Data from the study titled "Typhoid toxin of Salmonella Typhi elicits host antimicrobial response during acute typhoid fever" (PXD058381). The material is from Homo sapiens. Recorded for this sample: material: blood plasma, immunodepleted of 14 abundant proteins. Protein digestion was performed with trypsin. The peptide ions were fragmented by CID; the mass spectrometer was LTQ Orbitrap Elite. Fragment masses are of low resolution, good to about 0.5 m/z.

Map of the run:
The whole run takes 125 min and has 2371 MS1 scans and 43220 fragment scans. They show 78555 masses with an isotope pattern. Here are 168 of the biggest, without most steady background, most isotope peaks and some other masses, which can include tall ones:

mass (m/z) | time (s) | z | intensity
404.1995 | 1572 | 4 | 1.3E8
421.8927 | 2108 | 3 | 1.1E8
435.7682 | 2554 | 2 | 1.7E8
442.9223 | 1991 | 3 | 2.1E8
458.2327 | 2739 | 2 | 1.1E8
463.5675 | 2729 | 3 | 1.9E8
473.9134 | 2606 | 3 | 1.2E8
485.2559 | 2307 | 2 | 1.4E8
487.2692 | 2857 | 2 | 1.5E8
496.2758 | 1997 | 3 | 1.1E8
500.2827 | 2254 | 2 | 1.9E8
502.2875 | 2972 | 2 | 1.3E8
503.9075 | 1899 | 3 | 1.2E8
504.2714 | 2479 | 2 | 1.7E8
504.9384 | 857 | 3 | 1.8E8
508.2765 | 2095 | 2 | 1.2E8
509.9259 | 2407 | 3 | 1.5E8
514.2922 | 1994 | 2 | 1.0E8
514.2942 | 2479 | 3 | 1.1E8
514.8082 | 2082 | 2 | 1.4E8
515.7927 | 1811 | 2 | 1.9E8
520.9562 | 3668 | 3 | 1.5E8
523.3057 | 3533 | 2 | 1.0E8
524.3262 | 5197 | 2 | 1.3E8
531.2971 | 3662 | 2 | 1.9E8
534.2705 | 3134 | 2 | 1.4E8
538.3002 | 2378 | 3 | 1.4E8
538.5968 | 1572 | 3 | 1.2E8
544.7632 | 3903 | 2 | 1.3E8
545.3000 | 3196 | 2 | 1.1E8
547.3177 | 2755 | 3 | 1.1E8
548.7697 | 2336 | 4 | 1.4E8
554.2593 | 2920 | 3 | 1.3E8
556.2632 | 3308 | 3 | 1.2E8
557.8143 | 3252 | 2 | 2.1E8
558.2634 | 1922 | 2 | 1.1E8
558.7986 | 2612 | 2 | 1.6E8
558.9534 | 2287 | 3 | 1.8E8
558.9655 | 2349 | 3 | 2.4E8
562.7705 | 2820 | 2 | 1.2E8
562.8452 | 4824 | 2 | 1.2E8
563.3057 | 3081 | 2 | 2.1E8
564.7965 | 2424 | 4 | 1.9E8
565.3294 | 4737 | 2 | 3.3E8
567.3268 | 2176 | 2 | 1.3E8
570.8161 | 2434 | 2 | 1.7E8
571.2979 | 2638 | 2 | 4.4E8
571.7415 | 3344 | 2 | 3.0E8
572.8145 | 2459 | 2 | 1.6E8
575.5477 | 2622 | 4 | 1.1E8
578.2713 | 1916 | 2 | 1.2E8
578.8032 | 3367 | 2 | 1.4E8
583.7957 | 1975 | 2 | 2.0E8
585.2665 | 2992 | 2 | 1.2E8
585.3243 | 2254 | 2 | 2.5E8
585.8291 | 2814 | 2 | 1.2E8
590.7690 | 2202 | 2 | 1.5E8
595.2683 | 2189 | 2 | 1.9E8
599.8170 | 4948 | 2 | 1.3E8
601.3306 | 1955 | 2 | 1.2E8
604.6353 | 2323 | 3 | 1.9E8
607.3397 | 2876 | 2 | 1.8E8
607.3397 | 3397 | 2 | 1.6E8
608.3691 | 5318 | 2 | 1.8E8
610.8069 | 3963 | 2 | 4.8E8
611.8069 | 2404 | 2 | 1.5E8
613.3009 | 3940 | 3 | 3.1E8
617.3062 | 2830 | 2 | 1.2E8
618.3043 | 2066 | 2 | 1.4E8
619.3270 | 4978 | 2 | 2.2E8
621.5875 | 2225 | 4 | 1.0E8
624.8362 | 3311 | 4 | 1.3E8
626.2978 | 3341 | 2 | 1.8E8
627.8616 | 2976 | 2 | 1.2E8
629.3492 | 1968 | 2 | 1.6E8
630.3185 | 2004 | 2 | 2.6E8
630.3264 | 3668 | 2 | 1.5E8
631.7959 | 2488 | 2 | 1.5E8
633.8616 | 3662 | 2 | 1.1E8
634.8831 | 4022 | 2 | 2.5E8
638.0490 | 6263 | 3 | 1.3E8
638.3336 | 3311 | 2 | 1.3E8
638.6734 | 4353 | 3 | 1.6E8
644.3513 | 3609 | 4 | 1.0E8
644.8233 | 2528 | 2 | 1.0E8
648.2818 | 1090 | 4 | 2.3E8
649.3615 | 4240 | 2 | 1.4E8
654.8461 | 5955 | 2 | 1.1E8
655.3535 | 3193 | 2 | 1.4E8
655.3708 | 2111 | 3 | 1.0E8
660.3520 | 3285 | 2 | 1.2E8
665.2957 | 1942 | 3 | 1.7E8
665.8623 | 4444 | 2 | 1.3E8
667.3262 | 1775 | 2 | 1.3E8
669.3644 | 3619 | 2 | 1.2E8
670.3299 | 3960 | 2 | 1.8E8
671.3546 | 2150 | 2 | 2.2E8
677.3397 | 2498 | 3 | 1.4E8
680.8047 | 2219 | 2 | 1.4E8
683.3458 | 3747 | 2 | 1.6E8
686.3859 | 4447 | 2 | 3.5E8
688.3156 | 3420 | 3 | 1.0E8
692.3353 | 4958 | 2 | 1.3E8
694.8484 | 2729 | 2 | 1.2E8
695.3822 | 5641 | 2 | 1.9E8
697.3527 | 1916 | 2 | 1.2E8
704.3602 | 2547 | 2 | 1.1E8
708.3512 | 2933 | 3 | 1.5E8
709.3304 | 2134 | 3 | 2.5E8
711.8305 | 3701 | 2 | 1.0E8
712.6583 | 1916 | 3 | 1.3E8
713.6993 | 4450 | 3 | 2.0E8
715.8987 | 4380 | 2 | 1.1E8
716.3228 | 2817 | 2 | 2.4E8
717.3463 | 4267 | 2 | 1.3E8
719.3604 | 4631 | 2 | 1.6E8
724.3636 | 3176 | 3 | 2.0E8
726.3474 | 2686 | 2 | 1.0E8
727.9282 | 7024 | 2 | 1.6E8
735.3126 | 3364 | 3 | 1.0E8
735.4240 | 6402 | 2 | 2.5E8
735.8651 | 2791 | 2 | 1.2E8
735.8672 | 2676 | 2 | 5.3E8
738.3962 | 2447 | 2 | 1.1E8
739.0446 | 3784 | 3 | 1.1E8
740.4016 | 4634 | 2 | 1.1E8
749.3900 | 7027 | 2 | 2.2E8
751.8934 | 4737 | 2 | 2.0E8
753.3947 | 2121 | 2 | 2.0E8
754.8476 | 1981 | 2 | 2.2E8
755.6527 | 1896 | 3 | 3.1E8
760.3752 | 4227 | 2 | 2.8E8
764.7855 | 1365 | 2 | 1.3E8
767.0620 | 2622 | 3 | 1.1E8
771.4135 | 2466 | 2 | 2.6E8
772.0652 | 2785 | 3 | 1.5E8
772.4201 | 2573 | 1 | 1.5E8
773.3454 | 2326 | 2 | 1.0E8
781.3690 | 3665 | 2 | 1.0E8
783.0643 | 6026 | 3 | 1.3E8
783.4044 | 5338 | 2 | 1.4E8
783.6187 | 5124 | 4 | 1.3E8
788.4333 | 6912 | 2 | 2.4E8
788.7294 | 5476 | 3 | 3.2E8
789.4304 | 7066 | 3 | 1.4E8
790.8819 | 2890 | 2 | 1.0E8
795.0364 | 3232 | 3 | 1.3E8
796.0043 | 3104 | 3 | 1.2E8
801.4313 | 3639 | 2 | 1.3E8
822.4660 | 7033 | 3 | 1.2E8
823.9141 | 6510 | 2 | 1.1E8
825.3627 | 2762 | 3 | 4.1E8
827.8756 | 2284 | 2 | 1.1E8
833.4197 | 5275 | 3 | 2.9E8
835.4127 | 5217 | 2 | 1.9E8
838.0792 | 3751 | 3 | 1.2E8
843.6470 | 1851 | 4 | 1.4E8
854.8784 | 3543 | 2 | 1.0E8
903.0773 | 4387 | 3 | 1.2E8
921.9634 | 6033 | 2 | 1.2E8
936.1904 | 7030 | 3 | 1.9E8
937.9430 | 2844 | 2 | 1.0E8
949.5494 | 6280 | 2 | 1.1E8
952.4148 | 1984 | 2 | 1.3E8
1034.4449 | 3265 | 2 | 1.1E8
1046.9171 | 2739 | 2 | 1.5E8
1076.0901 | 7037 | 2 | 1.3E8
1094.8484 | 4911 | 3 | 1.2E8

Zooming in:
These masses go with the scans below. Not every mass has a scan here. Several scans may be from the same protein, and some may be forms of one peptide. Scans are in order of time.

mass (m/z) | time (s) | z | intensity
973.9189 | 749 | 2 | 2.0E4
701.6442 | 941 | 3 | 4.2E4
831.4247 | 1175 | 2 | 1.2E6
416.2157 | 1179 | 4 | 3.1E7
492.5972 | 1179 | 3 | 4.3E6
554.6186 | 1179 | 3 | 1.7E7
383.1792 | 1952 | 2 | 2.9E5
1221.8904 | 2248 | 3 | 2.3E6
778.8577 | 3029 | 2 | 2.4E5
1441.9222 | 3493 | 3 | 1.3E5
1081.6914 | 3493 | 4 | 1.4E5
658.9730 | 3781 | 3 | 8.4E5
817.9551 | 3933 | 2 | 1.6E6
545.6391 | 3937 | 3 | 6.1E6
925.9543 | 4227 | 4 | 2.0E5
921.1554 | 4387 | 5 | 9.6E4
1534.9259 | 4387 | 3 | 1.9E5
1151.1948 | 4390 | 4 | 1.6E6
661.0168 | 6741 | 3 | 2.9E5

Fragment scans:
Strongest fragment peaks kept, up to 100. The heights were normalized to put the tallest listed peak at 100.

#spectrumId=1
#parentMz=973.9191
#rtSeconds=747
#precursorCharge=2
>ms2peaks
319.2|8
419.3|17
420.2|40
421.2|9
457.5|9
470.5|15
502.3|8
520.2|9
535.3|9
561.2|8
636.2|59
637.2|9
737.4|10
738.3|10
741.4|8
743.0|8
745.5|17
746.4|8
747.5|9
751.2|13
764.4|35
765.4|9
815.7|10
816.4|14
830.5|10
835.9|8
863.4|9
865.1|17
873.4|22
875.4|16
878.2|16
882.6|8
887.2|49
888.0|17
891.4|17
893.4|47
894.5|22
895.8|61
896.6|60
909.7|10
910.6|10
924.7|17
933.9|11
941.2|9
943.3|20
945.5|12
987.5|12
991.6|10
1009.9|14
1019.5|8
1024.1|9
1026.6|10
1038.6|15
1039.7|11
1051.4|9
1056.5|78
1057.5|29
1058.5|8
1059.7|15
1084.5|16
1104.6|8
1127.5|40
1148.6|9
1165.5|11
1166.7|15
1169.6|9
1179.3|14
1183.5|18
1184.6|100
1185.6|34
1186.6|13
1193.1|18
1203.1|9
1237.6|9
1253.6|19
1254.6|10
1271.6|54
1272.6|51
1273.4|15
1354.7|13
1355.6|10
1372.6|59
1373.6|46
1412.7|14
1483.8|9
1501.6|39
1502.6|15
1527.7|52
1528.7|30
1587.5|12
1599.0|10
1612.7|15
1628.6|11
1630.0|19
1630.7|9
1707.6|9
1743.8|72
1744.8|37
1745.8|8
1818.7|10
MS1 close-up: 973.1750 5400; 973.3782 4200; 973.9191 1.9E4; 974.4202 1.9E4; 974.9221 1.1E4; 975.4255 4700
Fragment assignments: y3 (319.2) | y4 (420.2) | y4 13C (421.2) | y5 (535.3) | y6 (636.2) | y6 13C (637.2) | y7 (764.4) | y7 13C (765.4) | a9 or b16-H2O^2 (863.4) | b9-H2O (873.4) | y8-H2O (875.4) | b9 (891.4) | y8 (893.4) | y8 13C (894.5) | y16^2 (895.8) | y17^2 (945.5) | y9 (1056.5) | y9 13C (1057.5) | y10 (1127.5) | b11-H2O (1165.5) | b11 (1183.5) | y11 (1184.6) | y11 13C (1185.6) | y12-H2O (1253.6) | y12 (1271.6) | y12 13C (1272.6) | y13 (1372.6) | y13 13C (1373.6) | b13 (1412.7) | y14 (1501.6) | y14 13C (1502.6) | b14 (1527.7) | b14 13C (1528.7) | y15-H2O (1612.7) | b15 (1628.6) | y15 (1630.7) | b16 (1743.8) | b16 13C (1744.8)
Candidates, best first:
1. GVC(cam)EETSGAYEKTDTDGK (prob. 99%)

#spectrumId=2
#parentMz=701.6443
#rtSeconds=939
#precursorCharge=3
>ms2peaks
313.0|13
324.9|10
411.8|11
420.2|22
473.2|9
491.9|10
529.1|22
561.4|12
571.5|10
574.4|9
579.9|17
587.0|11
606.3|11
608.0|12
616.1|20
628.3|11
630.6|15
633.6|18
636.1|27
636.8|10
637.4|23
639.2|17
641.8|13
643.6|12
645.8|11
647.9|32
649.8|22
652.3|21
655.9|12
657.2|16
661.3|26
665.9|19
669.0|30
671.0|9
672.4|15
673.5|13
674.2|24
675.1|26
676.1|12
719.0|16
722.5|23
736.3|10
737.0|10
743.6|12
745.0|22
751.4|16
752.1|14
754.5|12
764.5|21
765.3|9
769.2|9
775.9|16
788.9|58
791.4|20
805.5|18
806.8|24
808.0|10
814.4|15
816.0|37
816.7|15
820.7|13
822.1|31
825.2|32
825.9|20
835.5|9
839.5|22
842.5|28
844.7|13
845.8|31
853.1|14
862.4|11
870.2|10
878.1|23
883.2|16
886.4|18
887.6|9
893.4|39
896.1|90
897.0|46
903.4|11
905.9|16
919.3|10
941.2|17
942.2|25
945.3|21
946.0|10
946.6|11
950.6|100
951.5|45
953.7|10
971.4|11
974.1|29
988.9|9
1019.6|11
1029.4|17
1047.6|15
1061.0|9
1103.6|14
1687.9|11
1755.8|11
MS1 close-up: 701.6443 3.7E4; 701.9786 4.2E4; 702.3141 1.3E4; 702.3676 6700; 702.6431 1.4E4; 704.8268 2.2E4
Relative to scan 1, the neutral mass is about 156.09 Da heavier. Shared peaks include scan 1's y4, y7, y8, y16^2 and y17^2. Shifted by that mass: that scan's b9 to 1047.6 (b10 here).
Fragment assignments: b3 (313.0) | y4 (420.2) | b4 (473.2) | y9^2 (529.1) | y6 or y12^2 (636.1) | y18^3 (649.8) | y14^2 (751.4) | y7 (764.5) | y7 13C (765.3) | b7-H2O (814.4) | y15^2 (816.0) | b15^2 (842.5) | y8 (893.4) | y16^2 (896.1) | b8 (919.3) | y17^2 (945.3) | b17^2 (950.6) | y18^2 (974.1) | b10 (1047.6)
Candidates, best first:
1. (fo)-KGVC(cam)EETSGAYEKTDTDGK (prob. 55%)
2. K(fo)GVC(cam)EETSGAYEKTDTDGK (prob. 30%)
3. something else (prob. 15%)

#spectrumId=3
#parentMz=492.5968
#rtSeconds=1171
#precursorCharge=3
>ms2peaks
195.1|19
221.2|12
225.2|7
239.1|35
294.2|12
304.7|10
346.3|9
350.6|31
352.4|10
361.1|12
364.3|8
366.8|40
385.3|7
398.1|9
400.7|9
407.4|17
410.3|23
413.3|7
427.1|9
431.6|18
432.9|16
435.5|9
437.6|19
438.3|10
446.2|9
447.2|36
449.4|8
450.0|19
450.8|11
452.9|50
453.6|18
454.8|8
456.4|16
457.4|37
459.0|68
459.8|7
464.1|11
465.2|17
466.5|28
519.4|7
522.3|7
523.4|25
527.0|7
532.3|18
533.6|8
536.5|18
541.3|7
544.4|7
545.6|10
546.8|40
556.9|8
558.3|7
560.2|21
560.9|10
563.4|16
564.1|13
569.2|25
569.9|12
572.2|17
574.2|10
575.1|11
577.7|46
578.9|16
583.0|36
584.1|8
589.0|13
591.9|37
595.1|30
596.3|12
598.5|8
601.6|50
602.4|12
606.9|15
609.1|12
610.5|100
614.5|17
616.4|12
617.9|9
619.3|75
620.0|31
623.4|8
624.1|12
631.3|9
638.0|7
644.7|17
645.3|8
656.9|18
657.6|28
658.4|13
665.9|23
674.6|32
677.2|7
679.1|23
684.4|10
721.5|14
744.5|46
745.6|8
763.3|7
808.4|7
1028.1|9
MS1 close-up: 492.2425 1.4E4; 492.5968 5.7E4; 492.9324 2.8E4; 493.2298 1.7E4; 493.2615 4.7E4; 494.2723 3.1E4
Fragment assignments: b2-H2O (221.2) | b2 (239.1) | y2 (294.2) | b6^2 (366.8) | b7^2 (410.3) | y11^3 (459.0) | b9^2 (523.4) | y4 (544.4) | b10-H2O^2 (583.0) | b10^2 (591.9) | b5 (595.1) | y10^2 (619.3) | y5 (657.6) | y5 13C (658.4) | y6 (744.5) | y6 13C (745.6)
Candidates, best first:
1. THEQVHSILHFK (prob. 99%)

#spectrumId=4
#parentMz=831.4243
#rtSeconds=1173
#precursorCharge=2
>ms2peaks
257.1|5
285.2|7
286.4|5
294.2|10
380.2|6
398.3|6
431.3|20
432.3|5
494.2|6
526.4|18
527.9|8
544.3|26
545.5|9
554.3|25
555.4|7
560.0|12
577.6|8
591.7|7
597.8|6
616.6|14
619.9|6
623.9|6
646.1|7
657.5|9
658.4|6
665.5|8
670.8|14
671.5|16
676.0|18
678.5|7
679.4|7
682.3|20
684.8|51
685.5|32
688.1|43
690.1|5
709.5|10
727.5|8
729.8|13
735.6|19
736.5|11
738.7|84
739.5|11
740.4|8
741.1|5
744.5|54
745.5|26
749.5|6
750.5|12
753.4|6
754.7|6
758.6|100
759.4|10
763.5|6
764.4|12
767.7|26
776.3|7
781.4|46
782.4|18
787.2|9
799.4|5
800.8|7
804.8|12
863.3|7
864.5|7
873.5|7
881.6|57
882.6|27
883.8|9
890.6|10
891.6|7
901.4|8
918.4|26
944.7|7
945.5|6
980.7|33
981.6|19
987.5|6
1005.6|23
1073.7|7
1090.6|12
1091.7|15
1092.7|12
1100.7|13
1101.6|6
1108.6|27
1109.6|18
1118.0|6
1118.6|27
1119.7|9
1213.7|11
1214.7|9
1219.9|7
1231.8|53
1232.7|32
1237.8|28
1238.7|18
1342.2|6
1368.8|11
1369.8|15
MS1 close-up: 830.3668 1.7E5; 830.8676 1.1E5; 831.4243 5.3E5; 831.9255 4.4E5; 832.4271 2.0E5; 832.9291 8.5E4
Relative to scan 3, the neutral mass is about 186.07 Da heavier. The peaks in common include that scan's y2, y4, y5 and y6. Shifted by that mass, divided by the ion's charge: that scan's b5 to 781.4 (b7 here), b10^2 to 684.8 (b12^2 here).
Fragment assignments: y2 (294.2) | y3 (431.3) | y3 13C (432.3) | y4-H2O (526.4) | y4 (544.3) | y4 13C (545.5) | b5 (554.3) | b5 13C (555.4) | b10^2 (560.0) | y5 (657.5) | b6 (682.3) | b12^2 (684.8) | y11^2 (688.1) | y6-NH3 (727.5) | y12^2 (738.7) | y6 (744.5) | y6 13C (745.5) | a7 (753.4) | b13^2 (758.6) | b7-H2O (763.5) | b7-NH3 (764.4) | b7 (781.4) | b7 13C (782.4) | y7-NH3 (864.5) | y7 (881.6) | y7 13C (882.6) | b8-NH3 (901.4) | b8 (918.4) | y8 (980.7) | y8 13C (981.6) | b9-H2O (987.5) | b9 (1005.6) | b10-H2O (1100.7) | y9 (1108.6) | y9 13C (1109.6) | b10 (1118.6) | b10 13C (1119.7) | b11-H2O (1213.7) | b11-H2O 13C (1214.7) | b11 (1231.8) | b11 13C (1232.7) | y10 (1237.8) | y10 13C (1238.7) | b12 (1368.8)
Candidates, best first:
1. GETHEQVHSILHFK (prob. 99%)

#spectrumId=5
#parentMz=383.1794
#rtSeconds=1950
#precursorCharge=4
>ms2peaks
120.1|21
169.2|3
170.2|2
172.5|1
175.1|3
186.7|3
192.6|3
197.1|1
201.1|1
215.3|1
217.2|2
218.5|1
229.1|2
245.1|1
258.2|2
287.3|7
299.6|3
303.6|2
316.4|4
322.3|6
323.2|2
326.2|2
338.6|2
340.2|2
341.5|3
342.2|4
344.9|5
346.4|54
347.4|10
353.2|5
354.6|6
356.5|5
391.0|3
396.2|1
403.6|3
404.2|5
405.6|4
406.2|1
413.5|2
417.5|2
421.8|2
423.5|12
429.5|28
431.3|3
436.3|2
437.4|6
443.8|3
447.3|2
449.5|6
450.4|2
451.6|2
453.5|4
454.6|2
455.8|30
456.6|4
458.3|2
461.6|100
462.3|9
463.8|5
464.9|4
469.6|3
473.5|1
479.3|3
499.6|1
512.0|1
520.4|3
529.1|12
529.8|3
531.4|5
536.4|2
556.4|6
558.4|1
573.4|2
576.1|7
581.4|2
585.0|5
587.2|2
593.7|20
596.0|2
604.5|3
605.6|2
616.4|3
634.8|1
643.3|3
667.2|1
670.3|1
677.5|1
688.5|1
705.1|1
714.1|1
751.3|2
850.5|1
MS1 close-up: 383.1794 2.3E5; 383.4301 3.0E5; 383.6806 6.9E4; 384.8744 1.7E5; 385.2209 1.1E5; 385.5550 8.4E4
Fragment assignments: imm F (120.1) | y1 (175.1) | y2 (322.3) | b7^2 (421.8) | y10^3 (429.5) | y3 (436.3) | y11^3 (461.6) | y7^2 (463.8) | b8^2 (479.3) | y8^2 (529.1) | y4 (573.4) | y9^2 (593.7) | y10^2 (643.3)
Candidates, best first:
1. FPVEMTHN(deam)HNFR (prob. 95%)

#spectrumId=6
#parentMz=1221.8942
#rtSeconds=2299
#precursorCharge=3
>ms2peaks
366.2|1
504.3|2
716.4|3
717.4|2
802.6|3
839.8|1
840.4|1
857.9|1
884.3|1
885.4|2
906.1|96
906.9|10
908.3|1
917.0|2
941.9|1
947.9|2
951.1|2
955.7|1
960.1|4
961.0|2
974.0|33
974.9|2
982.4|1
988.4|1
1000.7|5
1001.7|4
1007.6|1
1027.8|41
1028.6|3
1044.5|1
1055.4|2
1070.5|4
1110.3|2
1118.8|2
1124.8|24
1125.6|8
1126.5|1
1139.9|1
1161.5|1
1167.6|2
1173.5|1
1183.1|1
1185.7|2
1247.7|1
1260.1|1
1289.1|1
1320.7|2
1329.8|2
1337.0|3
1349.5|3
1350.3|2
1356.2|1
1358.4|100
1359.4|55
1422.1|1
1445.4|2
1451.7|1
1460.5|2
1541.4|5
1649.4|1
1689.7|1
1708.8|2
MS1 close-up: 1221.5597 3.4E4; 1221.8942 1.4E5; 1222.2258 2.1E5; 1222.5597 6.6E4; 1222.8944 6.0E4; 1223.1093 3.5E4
Fragment assignments: -
Candidates, best first: no peptide assigned

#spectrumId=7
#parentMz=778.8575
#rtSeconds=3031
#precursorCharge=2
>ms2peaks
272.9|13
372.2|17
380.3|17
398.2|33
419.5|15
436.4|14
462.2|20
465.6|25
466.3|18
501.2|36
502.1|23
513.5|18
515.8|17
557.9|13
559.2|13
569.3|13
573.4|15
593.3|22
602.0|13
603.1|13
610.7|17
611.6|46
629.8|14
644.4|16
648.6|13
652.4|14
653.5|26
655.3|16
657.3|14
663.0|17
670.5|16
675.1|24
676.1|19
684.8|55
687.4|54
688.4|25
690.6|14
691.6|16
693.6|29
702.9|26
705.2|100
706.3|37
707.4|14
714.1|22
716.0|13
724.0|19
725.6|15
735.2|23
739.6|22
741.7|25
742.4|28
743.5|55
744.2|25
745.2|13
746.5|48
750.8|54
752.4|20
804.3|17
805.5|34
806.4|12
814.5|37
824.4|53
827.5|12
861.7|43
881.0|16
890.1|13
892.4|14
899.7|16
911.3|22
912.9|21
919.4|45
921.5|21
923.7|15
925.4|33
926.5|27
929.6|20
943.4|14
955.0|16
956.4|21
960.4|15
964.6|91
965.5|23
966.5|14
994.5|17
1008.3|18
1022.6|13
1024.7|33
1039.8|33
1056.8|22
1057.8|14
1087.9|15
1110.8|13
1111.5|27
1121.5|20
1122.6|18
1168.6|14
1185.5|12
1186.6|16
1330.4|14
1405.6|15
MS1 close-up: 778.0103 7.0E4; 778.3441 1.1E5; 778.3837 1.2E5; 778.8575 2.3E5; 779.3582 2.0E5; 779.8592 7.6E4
Fragment assignments: -
Candidates, best first: no peptide assigned

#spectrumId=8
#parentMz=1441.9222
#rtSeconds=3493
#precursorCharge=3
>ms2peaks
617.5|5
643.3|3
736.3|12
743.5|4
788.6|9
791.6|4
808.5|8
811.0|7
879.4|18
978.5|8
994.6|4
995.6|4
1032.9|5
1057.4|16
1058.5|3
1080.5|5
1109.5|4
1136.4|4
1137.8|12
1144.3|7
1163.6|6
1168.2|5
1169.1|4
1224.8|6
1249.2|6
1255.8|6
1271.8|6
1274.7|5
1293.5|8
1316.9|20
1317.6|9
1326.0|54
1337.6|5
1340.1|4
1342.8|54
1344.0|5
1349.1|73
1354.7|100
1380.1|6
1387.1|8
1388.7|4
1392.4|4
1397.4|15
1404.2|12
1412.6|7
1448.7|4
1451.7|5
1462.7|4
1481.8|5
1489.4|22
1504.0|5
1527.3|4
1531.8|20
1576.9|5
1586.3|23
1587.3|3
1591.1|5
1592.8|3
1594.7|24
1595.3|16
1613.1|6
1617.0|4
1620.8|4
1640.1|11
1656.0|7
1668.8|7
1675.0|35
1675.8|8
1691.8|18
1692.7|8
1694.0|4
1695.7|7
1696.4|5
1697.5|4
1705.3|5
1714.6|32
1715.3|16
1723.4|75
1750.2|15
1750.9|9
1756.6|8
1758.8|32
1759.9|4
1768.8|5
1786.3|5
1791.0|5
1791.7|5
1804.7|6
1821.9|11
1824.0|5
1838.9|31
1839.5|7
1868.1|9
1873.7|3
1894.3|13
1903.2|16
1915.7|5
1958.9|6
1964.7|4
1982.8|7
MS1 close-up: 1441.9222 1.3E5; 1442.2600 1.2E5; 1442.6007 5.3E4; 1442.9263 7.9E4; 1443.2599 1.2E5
Fragment assignments: y6 (736.3) | b6 (808.5) | b7 (879.4) | y9 (1057.4) | y9 13C (1058.5) | b9 (1136.4) | y23^2 (1326.0) | y35^3 (1354.7) | b24^2 (1397.4) | y26^2 (1489.4) | y13 (1531.8) | y28^2 (1594.7) | y29^2 (1675.0) | y14 (1691.8) | y14 13C (1692.7) | y30-H2O^2 (1714.6) | y30^2 (1723.4) | y31^2 (1758.8) | y15 (1804.7) | y32^2 (1838.9) | y33^2 (1903.2)
Candidates, best first:
1. FDPC(cam)QC(cam)APC(cam)PNNGRPTLSGTEC(cam)LC(cam)VC(cam)QSGTYGENC(cam)EK (prob. 90%)

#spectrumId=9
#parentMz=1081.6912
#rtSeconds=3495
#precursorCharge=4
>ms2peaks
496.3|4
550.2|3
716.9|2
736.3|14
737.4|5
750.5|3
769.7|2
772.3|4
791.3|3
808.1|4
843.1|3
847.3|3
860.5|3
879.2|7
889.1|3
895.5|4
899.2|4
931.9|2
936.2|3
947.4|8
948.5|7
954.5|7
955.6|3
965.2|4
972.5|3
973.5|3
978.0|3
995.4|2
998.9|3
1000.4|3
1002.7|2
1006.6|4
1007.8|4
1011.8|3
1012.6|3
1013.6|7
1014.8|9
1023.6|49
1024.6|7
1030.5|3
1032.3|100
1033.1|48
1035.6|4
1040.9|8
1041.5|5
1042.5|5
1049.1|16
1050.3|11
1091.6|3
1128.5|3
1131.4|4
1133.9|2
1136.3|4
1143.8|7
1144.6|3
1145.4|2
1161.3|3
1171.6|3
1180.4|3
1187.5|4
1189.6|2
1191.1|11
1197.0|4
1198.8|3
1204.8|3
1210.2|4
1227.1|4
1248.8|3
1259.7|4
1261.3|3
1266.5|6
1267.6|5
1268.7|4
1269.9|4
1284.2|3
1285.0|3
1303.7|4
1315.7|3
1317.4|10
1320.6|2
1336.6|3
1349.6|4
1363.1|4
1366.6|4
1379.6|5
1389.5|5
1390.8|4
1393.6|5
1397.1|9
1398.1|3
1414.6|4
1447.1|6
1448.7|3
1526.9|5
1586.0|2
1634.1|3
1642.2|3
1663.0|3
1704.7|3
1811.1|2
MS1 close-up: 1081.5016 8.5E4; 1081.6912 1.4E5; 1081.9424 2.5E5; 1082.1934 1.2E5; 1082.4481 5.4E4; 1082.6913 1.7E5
The same neutral mass as scan 8, at another charge and at about the same time. The peaks in common include that scan's b6, b7, b9, b24^2 and y6.
Fragment assignments: y4 (550.2) | y6 (736.3) | y6 13C (737.4) | b6 (808.1) | b7 (879.2) | y7 (899.2) | y8 (1000.4) | b9 (1136.3) | b23^2 (1317.4) | b24^2 (1397.1)
Candidates, best first:
1. FDPC(cam)QC(cam)APC(cam)PNNGRPTLSGTEC(cam)LC(cam)VC(cam)QSGTYGENC(cam)EK (prob. 90%)

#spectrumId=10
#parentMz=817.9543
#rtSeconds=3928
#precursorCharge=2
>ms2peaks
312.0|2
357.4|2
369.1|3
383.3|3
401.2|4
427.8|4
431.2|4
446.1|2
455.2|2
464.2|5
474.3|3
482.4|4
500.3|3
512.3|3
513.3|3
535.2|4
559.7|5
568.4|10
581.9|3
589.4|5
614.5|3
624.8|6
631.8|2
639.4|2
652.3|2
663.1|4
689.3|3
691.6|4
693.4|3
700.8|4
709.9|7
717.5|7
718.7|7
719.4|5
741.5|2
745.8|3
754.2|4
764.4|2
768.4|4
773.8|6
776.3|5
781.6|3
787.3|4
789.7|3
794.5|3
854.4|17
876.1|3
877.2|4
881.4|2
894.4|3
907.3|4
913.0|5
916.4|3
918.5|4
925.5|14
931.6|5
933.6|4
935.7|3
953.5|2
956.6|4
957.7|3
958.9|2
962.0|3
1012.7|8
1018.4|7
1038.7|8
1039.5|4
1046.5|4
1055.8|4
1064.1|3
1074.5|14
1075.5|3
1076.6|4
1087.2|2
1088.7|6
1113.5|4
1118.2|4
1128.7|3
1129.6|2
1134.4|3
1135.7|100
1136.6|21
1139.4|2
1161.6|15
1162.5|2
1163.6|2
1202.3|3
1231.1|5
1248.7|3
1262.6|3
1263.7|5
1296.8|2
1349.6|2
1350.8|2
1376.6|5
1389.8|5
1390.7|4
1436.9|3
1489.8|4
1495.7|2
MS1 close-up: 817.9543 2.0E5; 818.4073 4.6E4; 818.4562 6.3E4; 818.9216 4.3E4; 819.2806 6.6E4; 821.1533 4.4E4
Fragment assignments: b3-H2O (369.1) | y4 (474.3) | b4 (500.3) | y10^2 (568.4) | y5 (589.4) | y6 (717.5) | b8 (918.5) | y10 (1135.7) | y10 13C (1136.6) | b10 (1161.6) | b10 13C (1162.5) | y11 (1248.7) | b11 (1262.6)
Candidates, best first:
1. EQEIATFVKDTILK (prob. 99%)

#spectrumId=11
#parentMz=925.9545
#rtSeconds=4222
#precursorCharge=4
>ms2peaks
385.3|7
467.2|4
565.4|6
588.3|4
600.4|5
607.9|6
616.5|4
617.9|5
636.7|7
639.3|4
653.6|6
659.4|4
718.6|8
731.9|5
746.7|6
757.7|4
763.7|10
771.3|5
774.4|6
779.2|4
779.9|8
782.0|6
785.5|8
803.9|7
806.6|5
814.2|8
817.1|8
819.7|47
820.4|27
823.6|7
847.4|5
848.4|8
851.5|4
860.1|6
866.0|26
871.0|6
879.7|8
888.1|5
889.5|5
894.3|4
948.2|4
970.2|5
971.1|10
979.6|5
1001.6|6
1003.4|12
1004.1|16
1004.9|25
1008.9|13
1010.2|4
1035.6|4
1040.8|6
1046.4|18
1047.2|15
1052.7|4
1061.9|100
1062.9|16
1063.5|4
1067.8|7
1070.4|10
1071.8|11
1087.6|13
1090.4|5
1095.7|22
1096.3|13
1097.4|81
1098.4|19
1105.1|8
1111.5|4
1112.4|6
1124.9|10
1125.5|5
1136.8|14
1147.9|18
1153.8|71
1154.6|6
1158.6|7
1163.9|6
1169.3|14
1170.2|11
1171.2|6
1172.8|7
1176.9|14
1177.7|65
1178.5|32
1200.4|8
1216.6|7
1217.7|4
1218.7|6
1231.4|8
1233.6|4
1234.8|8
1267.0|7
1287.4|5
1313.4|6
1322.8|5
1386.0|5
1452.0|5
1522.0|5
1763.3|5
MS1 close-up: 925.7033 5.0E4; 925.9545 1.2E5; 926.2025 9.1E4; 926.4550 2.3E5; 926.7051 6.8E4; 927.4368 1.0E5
Fragment assignments: b6-NH3 (639.3) | y5 (659.4) | y6 (774.4) | b19-H2O^2 (1003.4) | y17^2 (1004.9) | b20^2 (1061.9) | b10 (1095.7) | b23^2 (1233.6)
Candidates, best first:
1. EEIGNLKSSHSGVLEIENSVDDLSSRMDILEER (prob. 99%)

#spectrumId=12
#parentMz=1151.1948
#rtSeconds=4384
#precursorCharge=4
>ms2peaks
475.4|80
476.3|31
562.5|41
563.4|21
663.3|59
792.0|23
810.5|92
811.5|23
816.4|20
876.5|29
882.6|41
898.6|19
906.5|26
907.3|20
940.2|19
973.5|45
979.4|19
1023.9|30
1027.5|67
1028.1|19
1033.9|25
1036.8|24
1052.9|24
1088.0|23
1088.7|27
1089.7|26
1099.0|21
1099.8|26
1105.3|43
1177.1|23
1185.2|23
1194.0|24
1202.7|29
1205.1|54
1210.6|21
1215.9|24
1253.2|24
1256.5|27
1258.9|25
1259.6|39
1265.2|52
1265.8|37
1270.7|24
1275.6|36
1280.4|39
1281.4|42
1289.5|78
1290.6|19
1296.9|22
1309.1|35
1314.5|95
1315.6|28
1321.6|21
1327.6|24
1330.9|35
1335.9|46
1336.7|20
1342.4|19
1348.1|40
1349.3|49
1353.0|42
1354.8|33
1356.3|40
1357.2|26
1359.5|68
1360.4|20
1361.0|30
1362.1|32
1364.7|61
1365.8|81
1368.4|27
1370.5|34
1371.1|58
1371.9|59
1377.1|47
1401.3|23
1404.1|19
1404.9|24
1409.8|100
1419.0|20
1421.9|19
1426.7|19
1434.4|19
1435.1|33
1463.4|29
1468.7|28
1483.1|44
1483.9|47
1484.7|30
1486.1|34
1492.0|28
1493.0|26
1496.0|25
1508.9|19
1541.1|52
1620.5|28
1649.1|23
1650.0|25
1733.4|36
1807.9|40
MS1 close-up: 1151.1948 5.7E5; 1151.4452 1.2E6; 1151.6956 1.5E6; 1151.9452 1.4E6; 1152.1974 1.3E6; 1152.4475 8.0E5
Fragment assignments: y4 (475.4) | y4 13C (476.3) | y5 (562.5) | y6 (663.3) | y7 (810.5) | y7 13C (811.5) | y8 (973.5) | y26^3 (1036.8) | b28^3 (1105.3) | y10 (1202.7) | b31^3 (1210.6) | y11 (1289.5) | y11 13C (1290.6) | b23^2 (1368.4) | y34^3 (1371.9) | y38^3 or b25^2 (1492.0) | y14 (1620.5)
Candidates, best first:
1. QSGSEC(cam)IC(cam)MSPEEDC(cam)SHHSEDLC(cam)VFDTDSNDYFTSPAC(cam)K (prob. 90%)

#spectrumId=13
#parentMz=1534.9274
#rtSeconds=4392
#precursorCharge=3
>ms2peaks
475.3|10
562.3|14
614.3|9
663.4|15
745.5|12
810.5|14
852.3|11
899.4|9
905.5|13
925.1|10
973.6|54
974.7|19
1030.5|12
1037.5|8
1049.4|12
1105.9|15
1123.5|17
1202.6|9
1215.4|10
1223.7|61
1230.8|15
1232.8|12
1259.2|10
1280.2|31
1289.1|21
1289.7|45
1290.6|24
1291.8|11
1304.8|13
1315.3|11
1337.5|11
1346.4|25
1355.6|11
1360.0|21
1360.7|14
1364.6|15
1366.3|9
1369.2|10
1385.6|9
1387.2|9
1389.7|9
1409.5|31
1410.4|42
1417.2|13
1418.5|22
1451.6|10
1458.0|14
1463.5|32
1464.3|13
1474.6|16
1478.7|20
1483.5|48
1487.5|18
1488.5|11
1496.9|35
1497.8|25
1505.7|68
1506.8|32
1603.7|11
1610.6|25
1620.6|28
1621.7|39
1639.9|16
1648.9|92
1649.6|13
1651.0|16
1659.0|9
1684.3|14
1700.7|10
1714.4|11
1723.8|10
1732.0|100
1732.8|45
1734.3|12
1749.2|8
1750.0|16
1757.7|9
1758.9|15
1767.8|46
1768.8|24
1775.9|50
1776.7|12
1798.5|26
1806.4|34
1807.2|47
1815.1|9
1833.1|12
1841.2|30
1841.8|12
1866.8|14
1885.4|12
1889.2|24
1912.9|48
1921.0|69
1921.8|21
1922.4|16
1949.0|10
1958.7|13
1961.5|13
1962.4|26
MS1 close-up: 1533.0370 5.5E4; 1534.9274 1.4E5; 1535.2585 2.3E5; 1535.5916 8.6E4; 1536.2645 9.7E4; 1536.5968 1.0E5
Fragment assignments: y4 (475.3) | y5 (562.3) | y6 (663.4) | b7-NH3 (745.5) | y7 (810.5) | b8-NH3 (905.5) | y8 (973.6) | y8 13C (974.7) | b10-NH3 (1123.5) | y10 (1202.6) | y11 (1289.7) | y11 13C (1290.6) | y22^2 (1304.8) | y25^2 (1496.9) | y13 (1505.7) | y13 13C (1506.8) | y14-NH3 (1603.7) | b14 (1610.6) | y14 (1620.6) | b29^2 (1700.7) | y29^2 (1732.0) | b30^2 (1757.7) | y15 (1767.8) | y15 13C (1768.8) | b31-H2O^2 (1806.4) | y31^2 (1841.2) | y16 (1866.8) | y32^2 (1921.0) | b33-H2O^2 (1961.5)
Candidates, best first:
1. QSGSEC(cam)IC(cam)MSPEEDC(cam)SHHSEDLC(cam)VFDTDSNDYFTSPAC(cam)K via the M+1 peak (prob. 40%)
2. something else (prob. 60%)

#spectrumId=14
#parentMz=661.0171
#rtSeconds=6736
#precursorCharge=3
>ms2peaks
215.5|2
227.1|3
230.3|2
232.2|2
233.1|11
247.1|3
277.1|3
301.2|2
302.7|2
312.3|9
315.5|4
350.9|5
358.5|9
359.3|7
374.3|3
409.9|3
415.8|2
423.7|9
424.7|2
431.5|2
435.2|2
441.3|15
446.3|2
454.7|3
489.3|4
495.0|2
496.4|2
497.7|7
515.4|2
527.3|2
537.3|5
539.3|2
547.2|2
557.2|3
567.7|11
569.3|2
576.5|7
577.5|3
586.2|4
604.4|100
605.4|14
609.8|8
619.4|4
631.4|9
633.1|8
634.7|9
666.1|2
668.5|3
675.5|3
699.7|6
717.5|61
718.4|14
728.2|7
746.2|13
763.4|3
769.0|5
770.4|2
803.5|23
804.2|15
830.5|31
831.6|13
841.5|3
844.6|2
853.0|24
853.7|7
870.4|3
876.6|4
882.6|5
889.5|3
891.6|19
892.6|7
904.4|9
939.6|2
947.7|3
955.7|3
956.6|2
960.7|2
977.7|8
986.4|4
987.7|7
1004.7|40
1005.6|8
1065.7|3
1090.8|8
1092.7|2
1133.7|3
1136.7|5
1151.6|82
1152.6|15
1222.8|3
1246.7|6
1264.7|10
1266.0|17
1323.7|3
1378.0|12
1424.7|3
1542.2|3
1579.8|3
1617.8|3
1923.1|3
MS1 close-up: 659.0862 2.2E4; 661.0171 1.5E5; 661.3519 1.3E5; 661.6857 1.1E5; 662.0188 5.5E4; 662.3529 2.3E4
Fragment assignments: b2 (277.1) | y4^2 (302.7) | y2 (312.3) | y3 (441.3) | b7^2 (446.3) | y7^2 (489.3) | b9-H2O^2 or b9-NH3^2 (567.7) | b9^2 (576.5) | y4 (604.4) | y4 13C (605.4) | b10^2 (633.1) | y5 (717.5) | y5 13C (718.4) | y11^2 (746.2) | y12^2 (803.5) | y6 (830.5) | y6 13C (831.6) | y13^2 (853.0) | b7 (891.6) | b7 13C (892.6) | b14^2 (904.4) | y7 (977.7) | b8 (1004.7) | b8 13C (1005.6) | y8 (1090.8) | b9 (1151.6) | b9 13C (1152.6) | b10-H2O (1246.7) | b10 (1264.7) | b11 (1378.0)
Candidates, best first:
1. (fo)-FTVDRPFLFLIYEHR (prob. 85%)
2. something else (prob. 15%)

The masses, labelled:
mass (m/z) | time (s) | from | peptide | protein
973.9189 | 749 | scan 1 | GVC(cam)EETSGAYEKTDTDGK | AMBP
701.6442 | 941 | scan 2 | (fo)-KGVC(cam)EETSGAYEKTDTDGK (site uncertain) | AMBP
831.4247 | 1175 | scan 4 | GETHEQVHSILHFK | SERPIND1
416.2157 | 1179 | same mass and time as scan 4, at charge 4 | GETHEQVHSILHFK | SERPIND1
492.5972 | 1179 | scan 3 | THEQVHSILHFK | SERPIND1
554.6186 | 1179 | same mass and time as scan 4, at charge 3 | GETHEQVHSILHFK | SERPIND1
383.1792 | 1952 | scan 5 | FPVEMTHN(deam)HNFR | SERPIND1
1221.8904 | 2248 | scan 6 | unknown | -
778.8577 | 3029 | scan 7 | unknown | -
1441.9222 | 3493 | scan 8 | FDPC(cam)QC(cam)APC(cam)PNNGRPTLSGTEC(cam)LC(cam)VC(cam)QSGTYGENC(cam)EK | C6
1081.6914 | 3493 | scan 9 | FDPC(cam)QC(cam)APC(cam)PNNGRPTLSGTEC(cam)LC(cam)VC(cam)QSGTYGENC(cam)EK | C6
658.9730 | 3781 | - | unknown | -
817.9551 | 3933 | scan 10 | EQEIATFVKDTILK | TTN
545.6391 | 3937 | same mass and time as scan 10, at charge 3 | EQEIATFVKDTILK | TTN
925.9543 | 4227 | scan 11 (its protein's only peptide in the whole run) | EEIGNLKSSHSGVLEIENSVDDLSSRMDILEER | L1TD1 (rests on one peptide)
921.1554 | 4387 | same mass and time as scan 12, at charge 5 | QSGSEC(cam)IC(cam)MSPEEDC(cam)SHHSEDLC(cam)VFDTDSNDYFTSPAC(cam)K | C6
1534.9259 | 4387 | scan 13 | QSGSEC(cam)IC(cam)MSPEEDC(cam)SHHSEDLC(cam)VFDTDSNDYFTSPAC(cam)K via the M+1 peak (only a guess) | C6, if the peptide is right
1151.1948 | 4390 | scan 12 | QSGSEC(cam)IC(cam)MSPEEDC(cam)SHHSEDLC(cam)VFDTDSNDYFTSPAC(cam)K | C6
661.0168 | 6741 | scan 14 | (fo)-FTVDRPFLFLIYEHR | SERPIND1

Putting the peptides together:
- Scans 1 and 2: 2 peptides of Protein AMBP (AMBP, P02760). These scans cover residues 88-106 of its 352 residues.
- Scans 3, 4, 5 and 14: 4 peptides of Heparin cofactor 2 (SERPIND1, P05546). These scans cover residues 171-184, 303-314 and 469-483 of its 499 residues.
- Scans 8, 9 and 12: 2 peptides of Complement component C6 (C6, P13671). These scans cover residues 518-554 and 779-817 of its 934 residues. Scan 13 may belong here too.